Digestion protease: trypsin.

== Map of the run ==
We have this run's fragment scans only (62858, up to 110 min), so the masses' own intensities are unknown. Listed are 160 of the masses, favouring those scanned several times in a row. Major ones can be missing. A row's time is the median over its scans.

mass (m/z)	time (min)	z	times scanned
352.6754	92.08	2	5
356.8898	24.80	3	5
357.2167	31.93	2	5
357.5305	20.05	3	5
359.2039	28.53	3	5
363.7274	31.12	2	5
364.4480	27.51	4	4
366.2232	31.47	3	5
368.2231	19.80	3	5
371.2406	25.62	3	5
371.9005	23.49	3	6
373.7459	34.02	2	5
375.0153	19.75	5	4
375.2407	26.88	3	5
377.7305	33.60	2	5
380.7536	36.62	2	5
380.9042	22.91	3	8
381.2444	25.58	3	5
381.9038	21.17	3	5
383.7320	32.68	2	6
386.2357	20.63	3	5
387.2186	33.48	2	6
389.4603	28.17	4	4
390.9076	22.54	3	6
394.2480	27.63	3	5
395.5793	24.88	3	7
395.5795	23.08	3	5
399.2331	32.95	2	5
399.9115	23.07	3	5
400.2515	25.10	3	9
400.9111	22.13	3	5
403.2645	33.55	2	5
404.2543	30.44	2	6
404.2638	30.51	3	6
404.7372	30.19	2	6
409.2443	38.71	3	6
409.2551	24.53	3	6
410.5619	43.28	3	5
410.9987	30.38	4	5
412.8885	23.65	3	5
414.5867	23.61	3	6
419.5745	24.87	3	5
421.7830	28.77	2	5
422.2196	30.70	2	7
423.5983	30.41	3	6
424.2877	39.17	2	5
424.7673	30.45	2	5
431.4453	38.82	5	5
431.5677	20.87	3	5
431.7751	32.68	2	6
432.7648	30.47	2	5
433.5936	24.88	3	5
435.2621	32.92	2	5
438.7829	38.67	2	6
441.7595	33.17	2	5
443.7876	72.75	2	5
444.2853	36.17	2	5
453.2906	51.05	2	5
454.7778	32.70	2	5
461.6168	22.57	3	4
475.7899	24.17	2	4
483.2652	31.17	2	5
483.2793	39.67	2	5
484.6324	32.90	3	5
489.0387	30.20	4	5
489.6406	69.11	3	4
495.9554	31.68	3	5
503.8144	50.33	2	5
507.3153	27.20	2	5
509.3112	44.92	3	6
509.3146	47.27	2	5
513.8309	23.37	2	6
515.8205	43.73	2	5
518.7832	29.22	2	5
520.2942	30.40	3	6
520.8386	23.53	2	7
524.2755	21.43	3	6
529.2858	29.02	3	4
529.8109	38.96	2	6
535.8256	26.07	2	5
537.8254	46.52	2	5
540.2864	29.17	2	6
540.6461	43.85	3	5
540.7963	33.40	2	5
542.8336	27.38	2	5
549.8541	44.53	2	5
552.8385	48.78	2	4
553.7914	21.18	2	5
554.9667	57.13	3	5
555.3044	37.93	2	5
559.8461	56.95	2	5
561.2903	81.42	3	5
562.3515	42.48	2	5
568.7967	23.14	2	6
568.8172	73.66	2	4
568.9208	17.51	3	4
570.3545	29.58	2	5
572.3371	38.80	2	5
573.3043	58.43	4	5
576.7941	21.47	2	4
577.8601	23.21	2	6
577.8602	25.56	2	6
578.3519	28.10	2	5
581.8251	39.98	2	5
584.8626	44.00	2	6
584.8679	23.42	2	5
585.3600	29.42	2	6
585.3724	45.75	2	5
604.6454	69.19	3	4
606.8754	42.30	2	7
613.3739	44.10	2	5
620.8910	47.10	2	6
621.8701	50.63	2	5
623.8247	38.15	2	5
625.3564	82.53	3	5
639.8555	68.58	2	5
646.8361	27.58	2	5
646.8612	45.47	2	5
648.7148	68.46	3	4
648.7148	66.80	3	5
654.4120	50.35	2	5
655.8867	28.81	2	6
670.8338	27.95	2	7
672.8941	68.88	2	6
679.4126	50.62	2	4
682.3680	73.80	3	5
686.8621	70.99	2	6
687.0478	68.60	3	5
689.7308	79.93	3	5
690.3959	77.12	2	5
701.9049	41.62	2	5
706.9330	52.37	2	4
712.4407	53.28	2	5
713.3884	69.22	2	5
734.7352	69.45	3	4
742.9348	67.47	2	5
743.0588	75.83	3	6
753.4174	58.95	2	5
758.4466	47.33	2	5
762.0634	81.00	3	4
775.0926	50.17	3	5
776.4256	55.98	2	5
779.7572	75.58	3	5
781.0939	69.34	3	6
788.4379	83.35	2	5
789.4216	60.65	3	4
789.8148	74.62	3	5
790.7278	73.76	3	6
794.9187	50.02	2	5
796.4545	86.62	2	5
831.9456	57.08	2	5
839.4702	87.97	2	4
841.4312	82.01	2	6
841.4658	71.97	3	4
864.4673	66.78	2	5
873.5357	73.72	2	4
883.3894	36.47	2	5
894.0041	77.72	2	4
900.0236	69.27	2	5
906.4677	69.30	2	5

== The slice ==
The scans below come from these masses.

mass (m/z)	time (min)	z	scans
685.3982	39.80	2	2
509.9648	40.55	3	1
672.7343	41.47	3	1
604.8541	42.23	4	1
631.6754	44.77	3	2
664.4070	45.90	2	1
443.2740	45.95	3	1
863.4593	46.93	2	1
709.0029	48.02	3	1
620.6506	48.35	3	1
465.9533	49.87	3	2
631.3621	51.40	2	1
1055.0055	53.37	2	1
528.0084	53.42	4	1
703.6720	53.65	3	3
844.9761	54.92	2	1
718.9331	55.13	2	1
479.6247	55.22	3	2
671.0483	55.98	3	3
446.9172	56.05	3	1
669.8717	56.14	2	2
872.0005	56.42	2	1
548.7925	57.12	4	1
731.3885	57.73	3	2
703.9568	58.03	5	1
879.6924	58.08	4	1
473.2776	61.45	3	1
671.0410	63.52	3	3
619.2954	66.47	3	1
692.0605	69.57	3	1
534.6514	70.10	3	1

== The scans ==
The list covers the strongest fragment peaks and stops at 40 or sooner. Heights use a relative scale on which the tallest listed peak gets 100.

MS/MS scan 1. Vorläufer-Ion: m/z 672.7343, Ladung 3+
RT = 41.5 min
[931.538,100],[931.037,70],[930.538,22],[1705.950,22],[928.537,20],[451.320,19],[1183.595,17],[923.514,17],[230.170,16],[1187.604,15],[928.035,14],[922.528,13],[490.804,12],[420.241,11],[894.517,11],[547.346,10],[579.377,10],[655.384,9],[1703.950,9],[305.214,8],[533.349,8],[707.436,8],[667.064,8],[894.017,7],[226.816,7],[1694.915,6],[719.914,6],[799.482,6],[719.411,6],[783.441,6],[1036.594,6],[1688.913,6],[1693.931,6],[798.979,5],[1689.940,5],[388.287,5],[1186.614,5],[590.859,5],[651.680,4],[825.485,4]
Likeliest peptide: (tmtpro)-DK(tmtpro)QLSEQQK(tmtpro) (99%)
Marked peaks: {"cleaved tag": 305.21, "b1": 420.24, "y1": 451.32, "b3++": 490.80, "b4++": 547.35, "y2": 579.38, "b5++": 590.86, "b6++": 655.38, "prec-NH3+++": 667.06, "y3": 707.44, "b7++": 719.41, "b7++ M+1": 719.91, "b8++": 783.44, "y8++": 798.98, "y8++ M+1": 799.48, "y5": 923.51, "y6": 1036.59}

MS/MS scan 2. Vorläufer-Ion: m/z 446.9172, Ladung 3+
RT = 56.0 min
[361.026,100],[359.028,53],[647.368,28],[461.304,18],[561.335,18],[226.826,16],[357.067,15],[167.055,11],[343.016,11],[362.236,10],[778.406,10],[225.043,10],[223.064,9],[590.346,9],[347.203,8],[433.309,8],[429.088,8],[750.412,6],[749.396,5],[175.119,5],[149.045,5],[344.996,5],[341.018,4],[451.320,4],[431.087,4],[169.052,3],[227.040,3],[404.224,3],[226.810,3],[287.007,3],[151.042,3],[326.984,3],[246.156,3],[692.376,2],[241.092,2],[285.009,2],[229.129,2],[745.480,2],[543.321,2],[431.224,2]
Likeliest peptide: (tmtpro)-GVEGMITTAR (99%)
Marked peaks: {"y1": 175.12, "y2-NH3": 229.13, "y2": 246.16, "y3": 347.20, "b1": 362.24, "y4-NH3": 431.22, "a2": 433.31, "b2": 461.30, "y5-H2O": 543.32, "y5": 561.34, "b3": 590.35, "b4": 647.37, "y6": 692.38, "y7": 749.40, "a5": 750.41, "b5": 778.41}

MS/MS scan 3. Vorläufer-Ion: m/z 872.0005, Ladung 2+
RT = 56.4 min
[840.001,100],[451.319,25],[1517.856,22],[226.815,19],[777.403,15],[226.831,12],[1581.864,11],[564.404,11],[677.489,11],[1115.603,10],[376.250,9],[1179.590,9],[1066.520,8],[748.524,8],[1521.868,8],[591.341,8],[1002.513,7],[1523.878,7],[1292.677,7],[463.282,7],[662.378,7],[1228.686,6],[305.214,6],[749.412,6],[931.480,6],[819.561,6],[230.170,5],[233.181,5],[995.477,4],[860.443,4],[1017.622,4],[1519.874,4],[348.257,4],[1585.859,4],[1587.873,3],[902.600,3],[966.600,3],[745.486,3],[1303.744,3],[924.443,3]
Likeliest peptide: (tmtpro)-ASQADM(ox)AALIK(tmtpro) (99%)
Marked peaks: {"cleaved tag": 305.21, "a1": 348.26, "b1": 376.25, "y1": 451.32, "b2": 463.28, "y2": 564.40, "b3": 591.34, "b4": 662.38, "y3": 677.49, "y4": 748.52, "a5": 749.41, "b5": 777.40, "y5": 819.56, "prec-CH4SO++": 840.00, "b6-CH4SO": 860.44, "y6-CH4SO": 902.60, "b6": 924.44, "b7-CH4SO": 931.48, "y6": 966.60, "b7": 995.48, "b8-CH4SO": 1002.51, "y7-CH4SO": 1017.62, "b8": 1066.52, "b9-CH4SO": 1115.60, "b9": 1179.59, "b10-CH4SO": 1228.69, "b10": 1292.68, "y10-CH4SO": 1303.74}

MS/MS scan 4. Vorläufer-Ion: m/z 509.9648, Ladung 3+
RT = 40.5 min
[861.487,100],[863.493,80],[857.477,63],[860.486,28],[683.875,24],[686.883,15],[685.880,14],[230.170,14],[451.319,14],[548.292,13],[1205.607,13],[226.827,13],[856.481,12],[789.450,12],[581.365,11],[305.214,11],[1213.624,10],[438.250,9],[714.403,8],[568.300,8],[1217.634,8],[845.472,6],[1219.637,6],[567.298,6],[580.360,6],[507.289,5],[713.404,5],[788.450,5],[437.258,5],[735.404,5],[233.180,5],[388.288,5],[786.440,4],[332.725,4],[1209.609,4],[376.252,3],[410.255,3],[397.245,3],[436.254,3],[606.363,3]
Likeliest peptide: (tmtpro)-AMVEEGRK(tmtpro) (90%)
Marked peaks: {"cleaved tag": 305.21, "y3++": 332.73, "b1": 376.25, "y4++": 397.25, "y1": 451.32, "b2": 507.29, "b3": 606.36, "b4": 735.40}

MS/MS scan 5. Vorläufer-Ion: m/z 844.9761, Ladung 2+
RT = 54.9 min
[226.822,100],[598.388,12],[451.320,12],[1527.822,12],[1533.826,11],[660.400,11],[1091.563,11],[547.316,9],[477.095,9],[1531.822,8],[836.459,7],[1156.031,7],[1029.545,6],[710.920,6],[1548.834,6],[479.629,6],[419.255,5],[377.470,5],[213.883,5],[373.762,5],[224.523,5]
Likeliest peptide: (tmtpro)-NQITSQDFK(tmtpro) (99%)
Marked peaks: {"b1": 419.26, "y1": 451.32, "b2": 547.32, "y2": 598.39, "b3": 660.40, "prec-NH3++": 836.46, "y6": 1029.55, "b7": 1091.56}

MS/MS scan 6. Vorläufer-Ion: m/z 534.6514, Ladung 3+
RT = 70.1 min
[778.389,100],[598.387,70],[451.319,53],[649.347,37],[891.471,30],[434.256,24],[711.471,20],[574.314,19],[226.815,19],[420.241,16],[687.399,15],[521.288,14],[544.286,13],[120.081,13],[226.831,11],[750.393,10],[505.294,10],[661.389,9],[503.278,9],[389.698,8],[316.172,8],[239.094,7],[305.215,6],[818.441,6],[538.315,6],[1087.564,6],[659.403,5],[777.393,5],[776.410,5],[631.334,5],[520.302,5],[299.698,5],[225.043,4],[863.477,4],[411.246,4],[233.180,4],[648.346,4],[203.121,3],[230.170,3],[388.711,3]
Likeliest peptide: (tmtpro)-ESQELLFK(tmtpro) (99%)
Marked peaks: {"immonium F": 120.08, "y2++": 299.70, "cleaved tag": 305.22, "b1": 434.26, "y1": 451.32, "b2-H2O": 503.28, "b2": 521.29, "y2": 598.39, "b3-H2O": 631.33, "b3": 649.35, "y3": 711.47, "a4": 750.39, "b4": 778.39, "a5": 863.48, "b5": 891.47}
Likely also present: (tmtpro)-DPGLMMVPVDDHLVHR, charge 4, m/z 534.53; its peaks: y3 411.25, b3 574.31, y5 661.39, b4 687.40, y6 776.41, b5 818.44, y9 1087.56

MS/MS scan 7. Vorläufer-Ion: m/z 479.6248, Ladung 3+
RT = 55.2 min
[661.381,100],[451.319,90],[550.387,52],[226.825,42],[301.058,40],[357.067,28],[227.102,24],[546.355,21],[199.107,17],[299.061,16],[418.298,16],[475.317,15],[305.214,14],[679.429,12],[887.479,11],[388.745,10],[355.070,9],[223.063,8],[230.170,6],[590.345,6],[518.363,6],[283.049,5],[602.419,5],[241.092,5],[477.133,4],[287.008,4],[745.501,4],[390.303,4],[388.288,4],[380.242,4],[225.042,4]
Likeliest peptide: (tmtpro)-LGADPEVK(tmtpro) (99%)
Marked peaks: {"internal PE-CO": 199.11, "internal PE": 227.10, "cleaved tag": 305.21, "y4++": 388.75, "a1": 390.30, "b1": 418.30, "y1": 451.32, "b2": 475.32, "a3": 518.36, "b3": 546.36, "y2": 550.39, "b4": 661.38, "y3": 679.43, "b6": 887.48}

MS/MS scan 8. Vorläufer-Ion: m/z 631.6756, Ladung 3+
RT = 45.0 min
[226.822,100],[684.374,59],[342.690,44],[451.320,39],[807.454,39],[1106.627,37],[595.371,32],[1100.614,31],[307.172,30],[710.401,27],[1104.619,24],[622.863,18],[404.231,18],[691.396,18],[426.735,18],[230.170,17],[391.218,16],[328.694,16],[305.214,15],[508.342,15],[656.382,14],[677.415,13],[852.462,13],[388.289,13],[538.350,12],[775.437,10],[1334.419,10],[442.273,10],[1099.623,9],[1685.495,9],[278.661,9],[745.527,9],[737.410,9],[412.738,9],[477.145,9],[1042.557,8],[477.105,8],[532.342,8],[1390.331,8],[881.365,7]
Likeliest peptide: (tmtpro)-HNGAPAFSPDGSK(tmtpro) (99%)
Marked peaks: {"b2++": 278.66, "cleaved tag": 305.21, "b3++": 307.17, "b4++": 342.69, "b5++": 391.22, "y5++": 404.23, "b6++": 426.74, "b1": 442.27, "y1": 451.32, "y2": 538.35, "y3": 595.37, "a4": 656.38, "b4": 684.37, "y4": 710.40, "y5": 807.45, "b6": 852.46}

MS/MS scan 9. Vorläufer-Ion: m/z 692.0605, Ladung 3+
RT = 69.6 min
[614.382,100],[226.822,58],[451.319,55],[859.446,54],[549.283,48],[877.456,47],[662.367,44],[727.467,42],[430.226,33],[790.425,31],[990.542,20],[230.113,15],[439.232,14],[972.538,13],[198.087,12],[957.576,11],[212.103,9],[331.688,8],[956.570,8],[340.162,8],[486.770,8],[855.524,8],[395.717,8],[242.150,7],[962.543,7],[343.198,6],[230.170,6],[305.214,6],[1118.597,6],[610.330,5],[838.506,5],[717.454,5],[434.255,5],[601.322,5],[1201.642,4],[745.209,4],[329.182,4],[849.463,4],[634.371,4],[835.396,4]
Likeliest peptide: (tmtpro)-EDIQSIQTQLYK(tmtpro) (99%)
Marked peaks: {"internal QT-H2O": 212.10, "internal QT": 230.11, "internal IQ": 242.15, "cleaved tag": 305.21, "internal IQS": 329.18, "internal IQT": 343.20, "internal SIQT": 430.23, "b1": 434.26, "y1": 451.32, "b2": 549.28, "y2": 614.38, "a3": 634.37, "b3": 662.37, "y3": 727.47, "b4": 790.43, "a5": 849.46, "y4": 855.52, "b5-H2O": 859.45, "b5": 877.46, "y5": 956.57, "a6": 962.54, "b6-H2O": 972.54, "b6": 990.54, "b7": 1118.60, "b8-H2O": 1201.64}

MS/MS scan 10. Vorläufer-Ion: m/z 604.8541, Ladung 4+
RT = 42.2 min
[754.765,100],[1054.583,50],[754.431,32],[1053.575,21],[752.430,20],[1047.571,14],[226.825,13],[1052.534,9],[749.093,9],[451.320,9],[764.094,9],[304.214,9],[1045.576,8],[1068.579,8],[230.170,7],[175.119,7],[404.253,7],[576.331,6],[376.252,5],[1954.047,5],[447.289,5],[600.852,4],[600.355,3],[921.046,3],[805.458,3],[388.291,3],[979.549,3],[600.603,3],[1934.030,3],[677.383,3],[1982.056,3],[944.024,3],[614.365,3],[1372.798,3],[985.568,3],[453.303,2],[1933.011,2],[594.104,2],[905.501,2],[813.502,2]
Likeliest peptide: (tmtpro)-AAETNVAK(tmtpro)SEAEK(tmtpro)R (99%)
Marked peaks: {"y1": 175.12, "y2++": 304.21, "b1": 376.25, "y4++": 404.25, "b2": 447.29, "b3": 576.33, "prec-H2O++++": 600.36, "prec-NH3++++": 600.60, "prec-NH3++++ M+1": 600.85, "y11+++": 614.37, "b4": 677.38, "b10++": 805.46, "y9++": 813.50, "b12++": 905.50, "y11++": 921.05, "y12++": 985.57}

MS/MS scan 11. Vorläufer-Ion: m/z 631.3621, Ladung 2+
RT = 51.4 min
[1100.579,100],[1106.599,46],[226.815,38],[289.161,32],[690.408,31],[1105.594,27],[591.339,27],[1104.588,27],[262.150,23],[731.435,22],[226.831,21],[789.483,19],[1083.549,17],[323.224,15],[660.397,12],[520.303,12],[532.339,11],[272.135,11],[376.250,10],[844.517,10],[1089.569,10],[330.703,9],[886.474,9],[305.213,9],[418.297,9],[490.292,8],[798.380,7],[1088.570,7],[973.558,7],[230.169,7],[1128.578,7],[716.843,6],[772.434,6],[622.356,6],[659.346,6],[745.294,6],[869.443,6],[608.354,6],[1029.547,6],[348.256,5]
Likeliest peptide: (tmtpro)-ANLGALQ(deam)NR (99%)
Marked peaks: {"y2-NH3": 272.14, "y2": 289.16, "cleaved tag": 305.21, "a1": 348.26, "b1": 376.25, "b2": 490.29, "prec-H2O++": 622.36, "y6": 659.35, "b4": 660.40, "b5": 731.44, "y7": 772.43, "b6": 844.52, "y8-NH3": 869.44, "y8": 886.47, "b7": 973.56}

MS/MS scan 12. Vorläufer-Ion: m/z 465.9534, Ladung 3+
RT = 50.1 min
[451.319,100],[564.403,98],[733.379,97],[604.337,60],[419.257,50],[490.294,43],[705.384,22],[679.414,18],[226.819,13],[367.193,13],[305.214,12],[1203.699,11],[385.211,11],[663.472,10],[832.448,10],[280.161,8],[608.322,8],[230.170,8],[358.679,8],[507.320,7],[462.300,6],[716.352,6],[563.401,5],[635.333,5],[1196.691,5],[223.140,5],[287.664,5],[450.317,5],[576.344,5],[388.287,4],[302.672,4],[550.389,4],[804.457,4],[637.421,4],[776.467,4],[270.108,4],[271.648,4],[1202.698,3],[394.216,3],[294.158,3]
Likeliest peptide: (tmtpro)-NANEVLK(tmtpro) (99%)
Marked peaks: {"cleaved tag": 305.21, "b1": 419.26, "y1": 451.32, "a2": 462.30, "b2": 490.29, "y2": 564.40, "a3": 576.34, "b3": 604.34, "y3": 663.47, "a4": 705.38, "b4-NH3": 716.35, "b4": 733.38, "a5": 804.46, "b5": 832.45}

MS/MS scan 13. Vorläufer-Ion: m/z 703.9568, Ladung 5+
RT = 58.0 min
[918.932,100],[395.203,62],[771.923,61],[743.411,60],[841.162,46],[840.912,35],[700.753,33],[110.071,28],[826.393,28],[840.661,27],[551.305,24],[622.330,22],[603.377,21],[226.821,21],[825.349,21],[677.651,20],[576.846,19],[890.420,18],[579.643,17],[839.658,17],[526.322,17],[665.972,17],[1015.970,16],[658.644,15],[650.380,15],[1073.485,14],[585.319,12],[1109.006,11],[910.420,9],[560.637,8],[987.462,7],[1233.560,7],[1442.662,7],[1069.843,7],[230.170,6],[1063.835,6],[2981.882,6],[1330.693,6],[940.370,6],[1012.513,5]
Likeliest peptide: (tmtpro)-QK(tmtpro)GETFADGHGQLLNTNRDWEDGYR (99%)
Marked peaks: {"immonium H": 110.07, "y3": 395.20, "b4++": 526.32, "b10+++": 560.64, "b5++": 576.85, "b11+++": 579.64, "b12+++": 622.33, "b6++": 650.38, "y16+++": 658.64, "y17+++": 677.65, "b8++": 743.41, "b9++": 771.92, "y6": 825.35, "y13++": 826.39, "y14++": 890.42, "y15-NH3++": 910.42, "y15++": 918.93, "y7": 940.37, "y16++": 987.46, "y17++": 1015.97, "y18++": 1073.49, "y19++": 1109.01}

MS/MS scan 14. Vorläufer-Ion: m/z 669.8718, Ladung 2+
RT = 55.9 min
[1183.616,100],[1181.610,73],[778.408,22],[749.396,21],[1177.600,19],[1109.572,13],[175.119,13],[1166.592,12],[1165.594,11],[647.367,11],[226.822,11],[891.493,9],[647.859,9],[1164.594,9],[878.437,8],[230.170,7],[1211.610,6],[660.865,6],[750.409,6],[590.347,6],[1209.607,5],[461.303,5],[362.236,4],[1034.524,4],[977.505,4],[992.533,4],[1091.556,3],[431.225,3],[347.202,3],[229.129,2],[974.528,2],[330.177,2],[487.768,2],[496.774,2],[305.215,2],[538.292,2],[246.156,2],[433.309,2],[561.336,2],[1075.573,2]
Same neutral mass as scan 2, at another charge and at about the same time. Shared peaks include that scan's b3, b4, b5, y1, y2, y3, y5 and y7.
Likeliest peptide: (tmtpro)-GVEGMITTAR (99%)
Marked peaks: {"y1": 175.12, "y2-NH3": 229.13, "y2": 246.16, "cleaved tag": 305.22, "y3-NH3": 330.18, "y3": 347.20, "b1": 362.24, "y4-NH3": 431.23, "a2": 433.31, "b2": 461.30, "y5": 561.34, "b3": 590.35, "b4": 647.37, "prec-H2O++": 660.87, "y7": 749.40, "a5": 750.41, "b5": 778.41, "y8": 878.44, "b6": 891.49, "b7-H2O": 974.53, "y9": 977.51, "b7": 992.53, "b8-H2O": 1075.57}

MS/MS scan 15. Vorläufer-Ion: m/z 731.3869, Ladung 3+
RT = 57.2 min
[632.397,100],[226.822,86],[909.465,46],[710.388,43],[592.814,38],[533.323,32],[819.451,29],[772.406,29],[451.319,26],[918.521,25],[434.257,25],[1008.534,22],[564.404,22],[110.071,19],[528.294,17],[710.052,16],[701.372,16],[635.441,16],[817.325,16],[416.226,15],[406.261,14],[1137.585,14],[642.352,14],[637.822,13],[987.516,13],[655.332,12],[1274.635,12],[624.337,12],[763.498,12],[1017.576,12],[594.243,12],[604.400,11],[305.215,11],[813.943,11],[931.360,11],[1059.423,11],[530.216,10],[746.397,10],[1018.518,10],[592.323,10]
Likeliest peptide: (tmtpro)-TADAVGVHEVHAVWPGSR (99%)
Marked peaks: {"immonium H": 110.07, "cleaved tag": 305.22, "b1": 406.26, "y4": 416.23, "b8++": 528.29, "b3": 592.32, "b9++": 592.81, "y11++": 637.82, "b10++": 642.35, "y6": 701.37, "b12++": 746.40, "y7": 772.41, "b6": 819.45, "y8": 909.47, "b7": 918.52, "y9": 1008.53, "y10": 1137.59, "y11": 1274.64}

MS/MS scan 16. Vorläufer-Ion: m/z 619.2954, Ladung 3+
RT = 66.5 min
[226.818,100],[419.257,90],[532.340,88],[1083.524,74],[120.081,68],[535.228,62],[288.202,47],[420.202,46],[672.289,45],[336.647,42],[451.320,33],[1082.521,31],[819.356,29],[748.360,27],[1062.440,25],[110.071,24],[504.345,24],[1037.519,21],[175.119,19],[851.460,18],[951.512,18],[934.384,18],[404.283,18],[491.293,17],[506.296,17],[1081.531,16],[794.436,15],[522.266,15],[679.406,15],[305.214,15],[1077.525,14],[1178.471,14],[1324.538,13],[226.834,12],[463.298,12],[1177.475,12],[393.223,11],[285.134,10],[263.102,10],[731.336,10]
Likeliest peptide: (tmtpro)-NIFDGADFHDMNR (60%) / (tmtpro)-NLFDGADFHDMNR (35%)
Leucine and isoleucine cannot be told apart here.
Marked peaks for the leading candidate: {"immonium H": 110.07, "immonium F": 120.08, "y1": 175.12, "internal FD": 263.10, "internal FH": 285.13, "cleaved tag": 305.21, "y5++": 336.65, "b1": 419.26, "y3": 420.20, "a2": 504.35, "b2": 532.34, "y4": 535.23, "y5": 672.29, "b3": 679.41, "b4": 794.44, "y6": 819.36, "b5": 851.46, "y7": 934.38, "b7": 1037.52, "y9": 1062.44, "y10": 1177.48, "y10 M+1": 1178.47, "y11": 1324.54}

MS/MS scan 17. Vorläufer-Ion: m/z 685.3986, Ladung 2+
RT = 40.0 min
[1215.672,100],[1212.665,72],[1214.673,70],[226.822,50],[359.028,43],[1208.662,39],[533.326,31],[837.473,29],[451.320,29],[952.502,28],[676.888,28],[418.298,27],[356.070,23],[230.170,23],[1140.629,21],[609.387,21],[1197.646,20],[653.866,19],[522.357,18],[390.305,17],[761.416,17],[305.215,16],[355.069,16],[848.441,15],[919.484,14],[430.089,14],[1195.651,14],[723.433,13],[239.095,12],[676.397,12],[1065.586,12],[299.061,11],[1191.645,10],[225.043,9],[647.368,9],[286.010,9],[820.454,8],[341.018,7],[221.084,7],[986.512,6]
Likeliest peptide: (tmtpro)-IDNNSAK(tmtpro) (99%)
Marked peaks: {"cleaved tag": 305.22, "a1": 390.31, "b1": 418.30, "y1": 451.32, "y2": 522.36, "b2": 533.33, "y3": 609.39, "b3": 647.37, "prec-H2O++": 676.40, "prec-NH3++": 676.89, "y4": 723.43, "b4": 761.42, "y5-NH3": 820.45, "y5": 837.47, "b5": 848.44, "b6": 919.48, "y6": 952.50}

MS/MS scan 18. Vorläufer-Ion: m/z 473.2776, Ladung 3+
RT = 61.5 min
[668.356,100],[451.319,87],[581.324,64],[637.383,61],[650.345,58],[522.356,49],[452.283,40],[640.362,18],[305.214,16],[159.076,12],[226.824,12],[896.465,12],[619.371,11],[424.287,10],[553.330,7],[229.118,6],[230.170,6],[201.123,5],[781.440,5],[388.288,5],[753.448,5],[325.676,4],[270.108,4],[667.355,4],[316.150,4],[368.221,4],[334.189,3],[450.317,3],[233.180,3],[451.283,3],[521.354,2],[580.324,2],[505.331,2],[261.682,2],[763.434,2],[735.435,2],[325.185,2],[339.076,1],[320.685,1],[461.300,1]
Likeliest peptide: (tmtpro)-FESIDAK(tmtpro) (98%)
Marked peaks: {"internal SI": 201.12, "internal ID": 229.12, "y2++": 261.68, "cleaved tag": 305.21, "internal SID": 316.15, "a1": 424.29, "y1": 451.32, "b1": 452.28, "y2-NH3": 505.33, "y2": 522.36, "a2": 553.33, "b2": 581.32, "y3-H2O": 619.37, "y3": 637.38, "a3": 640.36, "b3-H2O": 650.35, "b3": 668.36, "a4": 753.45, "b4-H2O": 763.43, "b4": 781.44, "b5": 896.47}

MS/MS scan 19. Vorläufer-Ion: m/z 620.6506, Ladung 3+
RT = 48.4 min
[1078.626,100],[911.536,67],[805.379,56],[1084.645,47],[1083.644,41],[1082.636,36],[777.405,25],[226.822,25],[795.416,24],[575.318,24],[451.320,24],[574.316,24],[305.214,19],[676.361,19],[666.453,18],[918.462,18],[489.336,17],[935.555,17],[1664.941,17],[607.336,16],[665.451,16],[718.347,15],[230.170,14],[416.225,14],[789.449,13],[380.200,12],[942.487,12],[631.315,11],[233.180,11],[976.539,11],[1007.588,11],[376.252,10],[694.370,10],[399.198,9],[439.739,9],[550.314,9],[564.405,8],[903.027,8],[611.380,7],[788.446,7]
Likeliest peptide: (tmtpro)-SSAGSTFISSTNPGSR (99%)
Marked peaks: {"cleaved tag": 305.21, "y4-NH3": 399.20, "y4": 416.23, "b3": 550.31, "b4": 607.34, "y6": 631.32, "b5-H2O": 676.36, "b5": 694.37, "y7": 718.35, "b6-H2O": 777.41, "b6": 795.42, "y8": 805.38, "y9": 918.46, "b7": 942.49}

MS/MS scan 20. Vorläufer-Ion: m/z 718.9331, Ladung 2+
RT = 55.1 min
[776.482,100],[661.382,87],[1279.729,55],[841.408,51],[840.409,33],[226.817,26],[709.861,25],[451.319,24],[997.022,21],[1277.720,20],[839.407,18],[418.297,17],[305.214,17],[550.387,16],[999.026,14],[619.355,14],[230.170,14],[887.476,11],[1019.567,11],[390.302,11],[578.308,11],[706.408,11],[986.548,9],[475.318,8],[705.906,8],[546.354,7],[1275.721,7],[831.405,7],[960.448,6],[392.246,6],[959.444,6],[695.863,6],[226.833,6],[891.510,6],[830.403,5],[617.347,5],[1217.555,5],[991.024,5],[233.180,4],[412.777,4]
The same neutral mass as scan 7, at another charge and at about the same time. Recurring here: scan 7's b1, b2, b3, b4, b6, y1 and y2.
Likeliest peptide: (tmtpro)-LGADPEVK(tmtpro) (99%)
Marked peaks: {"cleaved tag": 305.21, "a1": 390.30, "b1": 418.30, "y1": 451.32, "b2": 475.32, "b3": 546.35, "y2": 550.39, "b4": 661.38, "y4": 776.48, "b6": 887.48, "y5": 891.51, "b7": 986.55, "y7": 1019.57}

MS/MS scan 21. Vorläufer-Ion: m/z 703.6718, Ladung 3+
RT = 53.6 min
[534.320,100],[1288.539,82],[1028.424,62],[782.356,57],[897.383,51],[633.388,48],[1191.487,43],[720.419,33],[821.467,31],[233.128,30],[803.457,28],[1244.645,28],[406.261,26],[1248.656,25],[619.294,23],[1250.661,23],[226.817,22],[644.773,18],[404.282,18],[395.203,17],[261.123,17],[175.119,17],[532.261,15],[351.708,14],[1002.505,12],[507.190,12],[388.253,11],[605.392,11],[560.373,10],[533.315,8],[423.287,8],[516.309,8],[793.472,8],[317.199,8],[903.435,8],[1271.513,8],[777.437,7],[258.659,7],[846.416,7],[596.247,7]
Likeliest peptide: (tmtpro)-TQVSTPYMDYSHGYR (99%)
Marked peaks: {"y1": 175.12, "internal PY-CO": 233.13, "internal PY": 261.12, "y3": 395.20, "b1": 406.26, "internal PYMD": 507.19, "b2-H2O": 516.31, "y4": 532.26, "b2": 534.32, "y9++": 596.25, "a3": 605.39, "y5": 619.29, "b3": 633.39, "y10++": 644.77, "b4": 720.42, "y6": 782.36, "a5": 793.47, "b5-H2O": 803.46, "b5": 821.47, "y7": 897.38, "y8": 1028.42, "y9": 1191.49, "y10-NH3": 1271.51, "y10": 1288.54}

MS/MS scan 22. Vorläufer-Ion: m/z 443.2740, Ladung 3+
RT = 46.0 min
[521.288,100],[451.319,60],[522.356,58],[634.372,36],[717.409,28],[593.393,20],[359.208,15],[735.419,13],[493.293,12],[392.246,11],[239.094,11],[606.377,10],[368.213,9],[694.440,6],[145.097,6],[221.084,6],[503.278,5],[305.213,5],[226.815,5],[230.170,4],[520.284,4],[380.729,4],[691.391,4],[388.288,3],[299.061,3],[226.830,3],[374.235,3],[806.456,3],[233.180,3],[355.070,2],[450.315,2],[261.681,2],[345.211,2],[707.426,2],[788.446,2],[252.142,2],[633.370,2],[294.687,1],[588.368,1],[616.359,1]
Likeliest peptide: (tmtpro)-SEITAAK(tmtpro) (99%)
Marked peaks: {"y2++": 261.68, "cleaved tag": 305.21, "b1": 392.25, "y1": 451.32, "a2": 493.29, "b2-H2O": 503.28, "b2": 521.29, "y2": 522.36, "y3": 593.39, "a3": 606.38, "b3-H2O": 616.36, "b3": 634.37, "y4": 694.44, "a4": 707.43, "b4-H2O": 717.41, "b4": 735.42, "b5-H2O": 788.45, "b5": 806.46}

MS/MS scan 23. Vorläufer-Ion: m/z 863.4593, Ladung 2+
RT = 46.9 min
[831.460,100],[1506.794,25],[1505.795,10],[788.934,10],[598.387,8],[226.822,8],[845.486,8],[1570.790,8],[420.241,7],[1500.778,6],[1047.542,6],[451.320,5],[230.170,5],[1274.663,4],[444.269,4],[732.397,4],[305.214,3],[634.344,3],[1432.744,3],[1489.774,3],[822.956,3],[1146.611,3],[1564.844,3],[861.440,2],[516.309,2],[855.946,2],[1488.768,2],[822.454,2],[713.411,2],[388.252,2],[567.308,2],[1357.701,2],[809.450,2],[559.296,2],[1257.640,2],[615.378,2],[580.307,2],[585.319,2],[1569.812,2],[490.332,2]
Likeliest peptide: (tmtpro)-M(ox)QVSVETTQGLGR (90%)
Marked peaks: {"cleaved tag": 305.21, "b2-CH4SO": 516.31, "b2": 580.31, "b3-CH4SO": 615.38, "y7": 732.40, "prec-CH4SO++": 831.46, "y8": 861.44, "y10": 1047.54, "y11": 1146.61, "y12-NH3": 1257.64, "y12": 1274.66}

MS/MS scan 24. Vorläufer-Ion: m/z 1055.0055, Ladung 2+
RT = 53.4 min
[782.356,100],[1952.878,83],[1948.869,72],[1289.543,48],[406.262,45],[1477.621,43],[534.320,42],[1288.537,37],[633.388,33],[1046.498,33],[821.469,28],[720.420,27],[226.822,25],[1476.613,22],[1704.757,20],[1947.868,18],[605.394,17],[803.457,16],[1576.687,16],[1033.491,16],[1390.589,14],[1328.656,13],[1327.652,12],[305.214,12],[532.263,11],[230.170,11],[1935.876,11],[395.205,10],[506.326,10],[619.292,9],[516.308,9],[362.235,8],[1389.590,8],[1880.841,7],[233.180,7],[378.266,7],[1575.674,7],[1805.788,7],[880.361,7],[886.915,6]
Same neutral mass as scan 21, in a different charge state and at about the same time. Shared peaks include that scan's b3, b4, b5, y3, y4, y5, y6 and y10.
Likeliest peptide: (tmtpro)-TQVSTPYMDYSHGYR (99%)
Marked peaks: {"cleaved tag": 305.21, "a1": 378.27, "y3": 395.21, "b1": 406.26, "a2": 506.33, "b2-H2O": 516.31, "y4": 532.26, "b2": 534.32, "a3": 605.39, "y5": 619.29, "b3": 633.39, "b4": 720.42, "y6": 782.36, "b5-H2O": 803.46, "b5": 821.47, "y7-NH3": 880.36, "prec-NH3++": 1046.50, "y10": 1288.54, "y10 M+1": 1289.54, "b9": 1327.65, "b9 M+1": 1328.66, "y11": 1389.59, "y12": 1476.61, "y13": 1575.67}

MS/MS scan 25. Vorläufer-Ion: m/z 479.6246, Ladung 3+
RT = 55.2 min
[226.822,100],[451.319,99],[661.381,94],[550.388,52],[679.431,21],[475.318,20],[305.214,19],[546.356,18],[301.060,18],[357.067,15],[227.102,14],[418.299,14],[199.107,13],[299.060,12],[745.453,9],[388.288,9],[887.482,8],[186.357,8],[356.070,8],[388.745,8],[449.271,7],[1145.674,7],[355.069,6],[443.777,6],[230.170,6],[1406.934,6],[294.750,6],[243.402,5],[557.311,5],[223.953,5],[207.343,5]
The same neutral mass as scan 20, at another charge and at about the same time. Recurring here: that scan's b1, b2, b3, b4, b6, y1 and y2.
Likeliest peptide: (tmtpro)-LGADPEVK(tmtpro) (99%)
Marked peaks: {"internal PE-CO": 199.11, "internal PE": 227.10, "cleaved tag": 305.21, "y4++": 388.75, "b1": 418.30, "y1": 451.32, "b2": 475.32, "b3": 546.36, "y2": 550.39, "b4": 661.38, "y3": 679.43, "b6": 887.48}

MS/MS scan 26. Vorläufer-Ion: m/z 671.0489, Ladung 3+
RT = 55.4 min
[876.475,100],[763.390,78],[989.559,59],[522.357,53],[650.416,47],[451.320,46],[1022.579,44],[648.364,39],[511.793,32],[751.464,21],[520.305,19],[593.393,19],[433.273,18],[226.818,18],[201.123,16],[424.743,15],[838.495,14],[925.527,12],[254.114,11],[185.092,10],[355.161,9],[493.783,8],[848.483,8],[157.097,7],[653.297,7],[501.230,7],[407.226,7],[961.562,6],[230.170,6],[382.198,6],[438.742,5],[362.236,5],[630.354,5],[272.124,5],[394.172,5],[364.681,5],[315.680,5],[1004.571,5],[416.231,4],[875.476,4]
Likeliest peptide: (tmtpro)-GASQNIIPSSTGAAK(tmtpro) at M+1 (90%)
Marked peaks: {"internal PS-CO": 157.10, "internal PS": 185.09, "internal PSS-H2O": 254.11, "internal PSS": 272.12, "b1": 362.24, "b2": 433.27, "y1": 451.32, "internal PSSTGA": 501.23, "y8++": 511.79, "b3": 520.31, "y2": 522.36, "y3": 593.39, "b4-H2O": 630.35, "b4": 648.36, "y4": 650.42, "y5": 751.46, "y6": 838.50, "y7": 925.53, "y8-H2O": 1004.57, "y8": 1022.58}

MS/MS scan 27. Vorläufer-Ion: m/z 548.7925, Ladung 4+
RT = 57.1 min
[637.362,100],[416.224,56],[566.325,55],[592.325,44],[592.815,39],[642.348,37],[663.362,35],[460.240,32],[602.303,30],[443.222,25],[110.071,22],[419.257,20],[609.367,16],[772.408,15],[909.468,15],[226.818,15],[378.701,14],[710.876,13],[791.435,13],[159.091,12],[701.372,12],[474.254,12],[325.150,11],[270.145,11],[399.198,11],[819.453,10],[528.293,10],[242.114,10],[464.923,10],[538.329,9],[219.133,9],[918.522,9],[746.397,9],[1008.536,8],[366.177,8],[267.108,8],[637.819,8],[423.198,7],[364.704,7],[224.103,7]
The same neutral mass as scan 15, in a different charge state and at about the same time. Recurring here: that scan's b10++, b12++, y4, y6, y7, y8, y9 and y11++.
Likeliest peptide: (tmtpro)-TADAVGVHEVHAVWPGSR (99%)
Marked peaks: {"immonium H": 110.07, "immonium W": 159.09, "internal PGS-H2O": 224.10, "internal PGS": 242.11, "internal HE": 267.11, "internal VHE": 366.18, "y4-NH3": 399.20, "y4": 416.22, "internal GVHE": 423.20, "b11+++": 474.25, "b8++": 528.29, "b3": 592.33, "b9++": 592.82, "y5": 602.30, "y11++": 637.82, "b10++": 642.35, "b4": 663.36, "y6": 701.37, "b11++": 710.88, "b12++": 746.40, "y7": 772.41, "b6": 819.45, "y8": 909.47, "b7": 918.52, "y9": 1008.54}

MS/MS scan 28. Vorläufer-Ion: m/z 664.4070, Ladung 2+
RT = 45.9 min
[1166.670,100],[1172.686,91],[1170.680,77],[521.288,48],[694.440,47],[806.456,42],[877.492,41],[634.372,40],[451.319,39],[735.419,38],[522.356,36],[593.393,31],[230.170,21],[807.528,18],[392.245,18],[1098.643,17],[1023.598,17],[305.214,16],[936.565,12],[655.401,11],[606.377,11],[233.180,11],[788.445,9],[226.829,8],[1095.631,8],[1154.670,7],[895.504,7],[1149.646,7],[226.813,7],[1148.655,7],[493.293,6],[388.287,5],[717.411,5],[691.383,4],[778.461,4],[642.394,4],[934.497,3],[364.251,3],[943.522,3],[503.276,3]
The same neutral mass as scan 22, in a different charge state and at about the same time. Shared peaks include scan 22's b2, b3, b4, b5, y1, y2, y3 and y4.
Likeliest peptide: (tmtpro)-SEITAAK(tmtpro) (99%)
Marked peaks: {"cleaved tag": 305.21, "a1": 364.25, "b1": 392.25, "y1": 451.32, "a2": 493.29, "b2-H2O": 503.28, "b2": 521.29, "y2": 522.36, "y3": 593.39, "a3": 606.38, "b3": 634.37, "prec-H2O++": 655.40, "y4": 694.44, "b4-H2O": 717.41, "b4": 735.42, "a5": 778.46, "b5-H2O": 788.45, "b5": 806.46, "y5": 807.53, "b6": 877.49, "y6": 936.57}

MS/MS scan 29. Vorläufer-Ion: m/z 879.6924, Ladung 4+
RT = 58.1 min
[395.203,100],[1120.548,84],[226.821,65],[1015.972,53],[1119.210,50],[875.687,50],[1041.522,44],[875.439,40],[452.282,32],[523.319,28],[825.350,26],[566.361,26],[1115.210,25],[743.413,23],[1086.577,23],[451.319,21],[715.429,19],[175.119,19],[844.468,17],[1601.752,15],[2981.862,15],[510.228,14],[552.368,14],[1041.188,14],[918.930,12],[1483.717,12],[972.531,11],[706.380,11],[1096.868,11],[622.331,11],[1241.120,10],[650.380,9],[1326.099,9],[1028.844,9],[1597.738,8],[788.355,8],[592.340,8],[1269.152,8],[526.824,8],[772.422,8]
The same neutral mass as scan 13, at another charge and at about the same time. Recurring here: scan 13's b6++, b8++, b12+++, y3, y6, y15++ and y17++.
Likeliest peptide: (tmtpro)-QK(tmtpro)GETFADGHGQLLNTNRDWEDGYR (90%)
Marked peaks: {"y1": 175.12, "y3": 395.20, "y4": 510.23, "b12+++": 622.33, "b6++": 650.38, "b8++": 743.41, "y6": 825.35, "prec-NH3++++": 875.44, "prec-NH3++++ M+1": 875.69, "y15++": 918.93, "y17++": 1015.97, "b22+++": 1041.19, "b22+++ M+1": 1041.52, "y23++": 1326.10}

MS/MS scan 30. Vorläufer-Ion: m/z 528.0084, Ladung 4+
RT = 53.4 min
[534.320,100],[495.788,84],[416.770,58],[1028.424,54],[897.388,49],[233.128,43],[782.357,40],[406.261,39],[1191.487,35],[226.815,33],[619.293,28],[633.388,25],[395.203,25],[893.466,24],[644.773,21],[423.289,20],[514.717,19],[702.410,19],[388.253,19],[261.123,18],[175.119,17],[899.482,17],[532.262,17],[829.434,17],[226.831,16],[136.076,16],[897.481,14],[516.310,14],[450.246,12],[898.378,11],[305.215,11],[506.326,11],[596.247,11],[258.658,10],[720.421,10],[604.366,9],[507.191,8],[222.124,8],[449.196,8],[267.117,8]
The same neutral mass as scan 24, in a different charge state and at about the same time. Shared peaks include scan 24's b1, b2, b3, b4, y3, y4, y5 and y6.
Likeliest peptide: (tmtpro)-TQVSTPYMDYSHGYR (99%)
Marked peaks: {"immonium Y": 136.08, "y1": 175.12, "internal PY-CO": 233.13, "internal PY": 261.12, "cleaved tag": 305.22, "y3": 395.20, "b1": 406.26, "y7++": 449.20, "a2": 506.33, "internal PYMD": 507.19, "y8++": 514.72, "b2-H2O": 516.31, "y4": 532.26, "b2": 534.32, "y9++": 596.25, "y5": 619.29, "b3": 633.39, "y10++": 644.77, "b4-H2O": 702.41, "b4": 720.42, "y6": 782.36, "y7": 897.39, "y8": 1028.42, "y9": 1191.49}

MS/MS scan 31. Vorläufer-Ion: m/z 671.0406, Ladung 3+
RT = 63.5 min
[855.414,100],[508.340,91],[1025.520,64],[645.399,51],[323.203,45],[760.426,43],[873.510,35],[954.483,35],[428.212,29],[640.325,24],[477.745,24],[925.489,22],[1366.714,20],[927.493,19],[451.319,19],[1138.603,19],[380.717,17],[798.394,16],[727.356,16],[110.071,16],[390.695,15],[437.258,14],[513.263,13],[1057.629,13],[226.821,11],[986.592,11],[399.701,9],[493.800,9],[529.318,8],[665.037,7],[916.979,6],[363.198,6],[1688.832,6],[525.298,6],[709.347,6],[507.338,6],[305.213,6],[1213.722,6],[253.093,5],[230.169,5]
Likeliest peptide: (tmtpro)-GYDSAGVAILDHGK(tmtpro) (99%)
Marked peaks: {"immonium H": 110.07, "internal DH": 253.09, "cleaved tag": 305.21, "y3++": 323.20, "y4++": 380.72, "y5++": 437.26, "y1": 451.32, "y6++": 493.80, "y2": 508.34, "b2": 525.30, "y7++": 529.32, "b3": 640.33, "y3": 645.40, "prec-H2O+++": 665.04, "b4-H2O": 709.35, "b4": 727.36, "y4": 760.43, "b5": 798.39, "b6": 855.41, "y5": 873.51, "b7": 954.48, "y6": 986.59, "b8": 1025.52, "y7": 1057.63, "b9": 1138.60, "y9": 1213.72, "b11": 1366.71}

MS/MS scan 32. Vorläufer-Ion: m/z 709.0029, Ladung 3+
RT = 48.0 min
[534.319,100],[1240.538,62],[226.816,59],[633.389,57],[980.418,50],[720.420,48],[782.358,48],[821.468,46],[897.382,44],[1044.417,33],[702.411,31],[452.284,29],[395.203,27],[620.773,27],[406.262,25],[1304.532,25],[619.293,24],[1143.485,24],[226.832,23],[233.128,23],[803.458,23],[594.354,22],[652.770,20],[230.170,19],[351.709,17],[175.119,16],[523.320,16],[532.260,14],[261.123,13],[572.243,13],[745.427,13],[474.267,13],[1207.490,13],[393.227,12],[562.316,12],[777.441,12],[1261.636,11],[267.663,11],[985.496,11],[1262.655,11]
Compared with scan 30, this peptide measures about 15.98 Da heavier. Recurring here: scan 30's b3, b4, y1, y3, y4, y5, y6 and y7. Moved by the same mass, divided by the ion's charge: scan 30's y8 to 1044.42, y9 to 1207.49, y10++ to 652.77.
Likeliest peptide: (tmtpro)-TQVSTPYM(ox)DYSHGYR (99%)
Marked peaks: {"y1": 175.12, "internal PY-CO": 233.13, "internal PY": 261.12, "y3": 395.20, "b1": 406.26, "y4": 532.26, "b2": 534.32, "y5": 619.29, "y10-CH4SO++": 620.77, "b3": 633.39, "y10++": 652.77, "b4-H2O": 702.41, "b4": 720.42, "y6": 782.36, "b5-H2O": 803.46, "b5": 821.47, "y7": 897.38, "y8-CH4SO": 980.42, "y8": 1044.42, "y9-CH4SO": 1143.49, "y9": 1207.49, "y10-CH4SO": 1240.54, "y10": 1304.53}

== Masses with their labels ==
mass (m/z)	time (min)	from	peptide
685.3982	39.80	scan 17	(tmtpro)-IDNNSAK(tmtpro)
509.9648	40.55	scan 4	(tmtpro)-AMVEEGRK(tmtpro)
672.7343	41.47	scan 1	(tmtpro)-DK(tmtpro)QLSEQQK(tmtpro)
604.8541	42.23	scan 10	(tmtpro)-AAETNVAK(tmtpro)SEAEK(tmtpro)R
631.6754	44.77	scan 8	(tmtpro)-HNGAPAFSPDGSK(tmtpro)
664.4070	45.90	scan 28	(tmtpro)-SEITAAK(tmtpro)
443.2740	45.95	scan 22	(tmtpro)-SEITAAK(tmtpro)
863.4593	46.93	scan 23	(tmtpro)-M(ox)QVSVETTQGLGR
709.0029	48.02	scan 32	(tmtpro)-TQVSTPYM(ox)DYSHGYR
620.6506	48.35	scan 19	(tmtpro)-SSAGSTFISSTNPGSR
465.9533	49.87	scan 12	(tmtpro)-NANEVLK(tmtpro)
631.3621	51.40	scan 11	(tmtpro)-ANLGALQ(deam)NR
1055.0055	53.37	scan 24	(tmtpro)-TQVSTPYMDYSHGYR
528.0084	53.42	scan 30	(tmtpro)-TQVSTPYMDYSHGYR
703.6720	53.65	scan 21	(tmtpro)-TQVSTPYMDYSHGYR
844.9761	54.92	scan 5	(tmtpro)-NQITSQDFK(tmtpro)
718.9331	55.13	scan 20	(tmtpro)-LGADPEVK(tmtpro)
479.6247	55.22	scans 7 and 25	(tmtpro)-LGADPEVK(tmtpro)
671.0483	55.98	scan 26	(tmtpro)-GASQNIIPSSTGAAK(tmtpro) at M+1
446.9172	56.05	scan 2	(tmtpro)-GVEGMITTAR
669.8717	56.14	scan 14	(tmtpro)-GVEGMITTAR
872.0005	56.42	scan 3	(tmtpro)-ASQADM(ox)AALIK(tmtpro)
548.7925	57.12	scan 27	(tmtpro)-TADAVGVHEVHAVWPGSR
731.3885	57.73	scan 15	(tmtpro)-TADAVGVHEVHAVWPGSR
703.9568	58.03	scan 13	(tmtpro)-QK(tmtpro)GETFADGHGQLLNTNRDWEDGYR
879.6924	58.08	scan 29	(tmtpro)-QK(tmtpro)GETFADGHGQLLNTNRDWEDGYR
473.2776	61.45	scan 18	(tmtpro)-FESIDAK(tmtpro)
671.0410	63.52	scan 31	(tmtpro)-GYDSAGVAILDHGK(tmtpro)
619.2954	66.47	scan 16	(tmtpro)-NIFDGADFHDMNR (I or L uncertain)
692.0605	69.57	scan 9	(tmtpro)-EDIQSIQTQLYK(tmtpro)
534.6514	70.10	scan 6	(tmtpro)-ESQELLFK(tmtpro)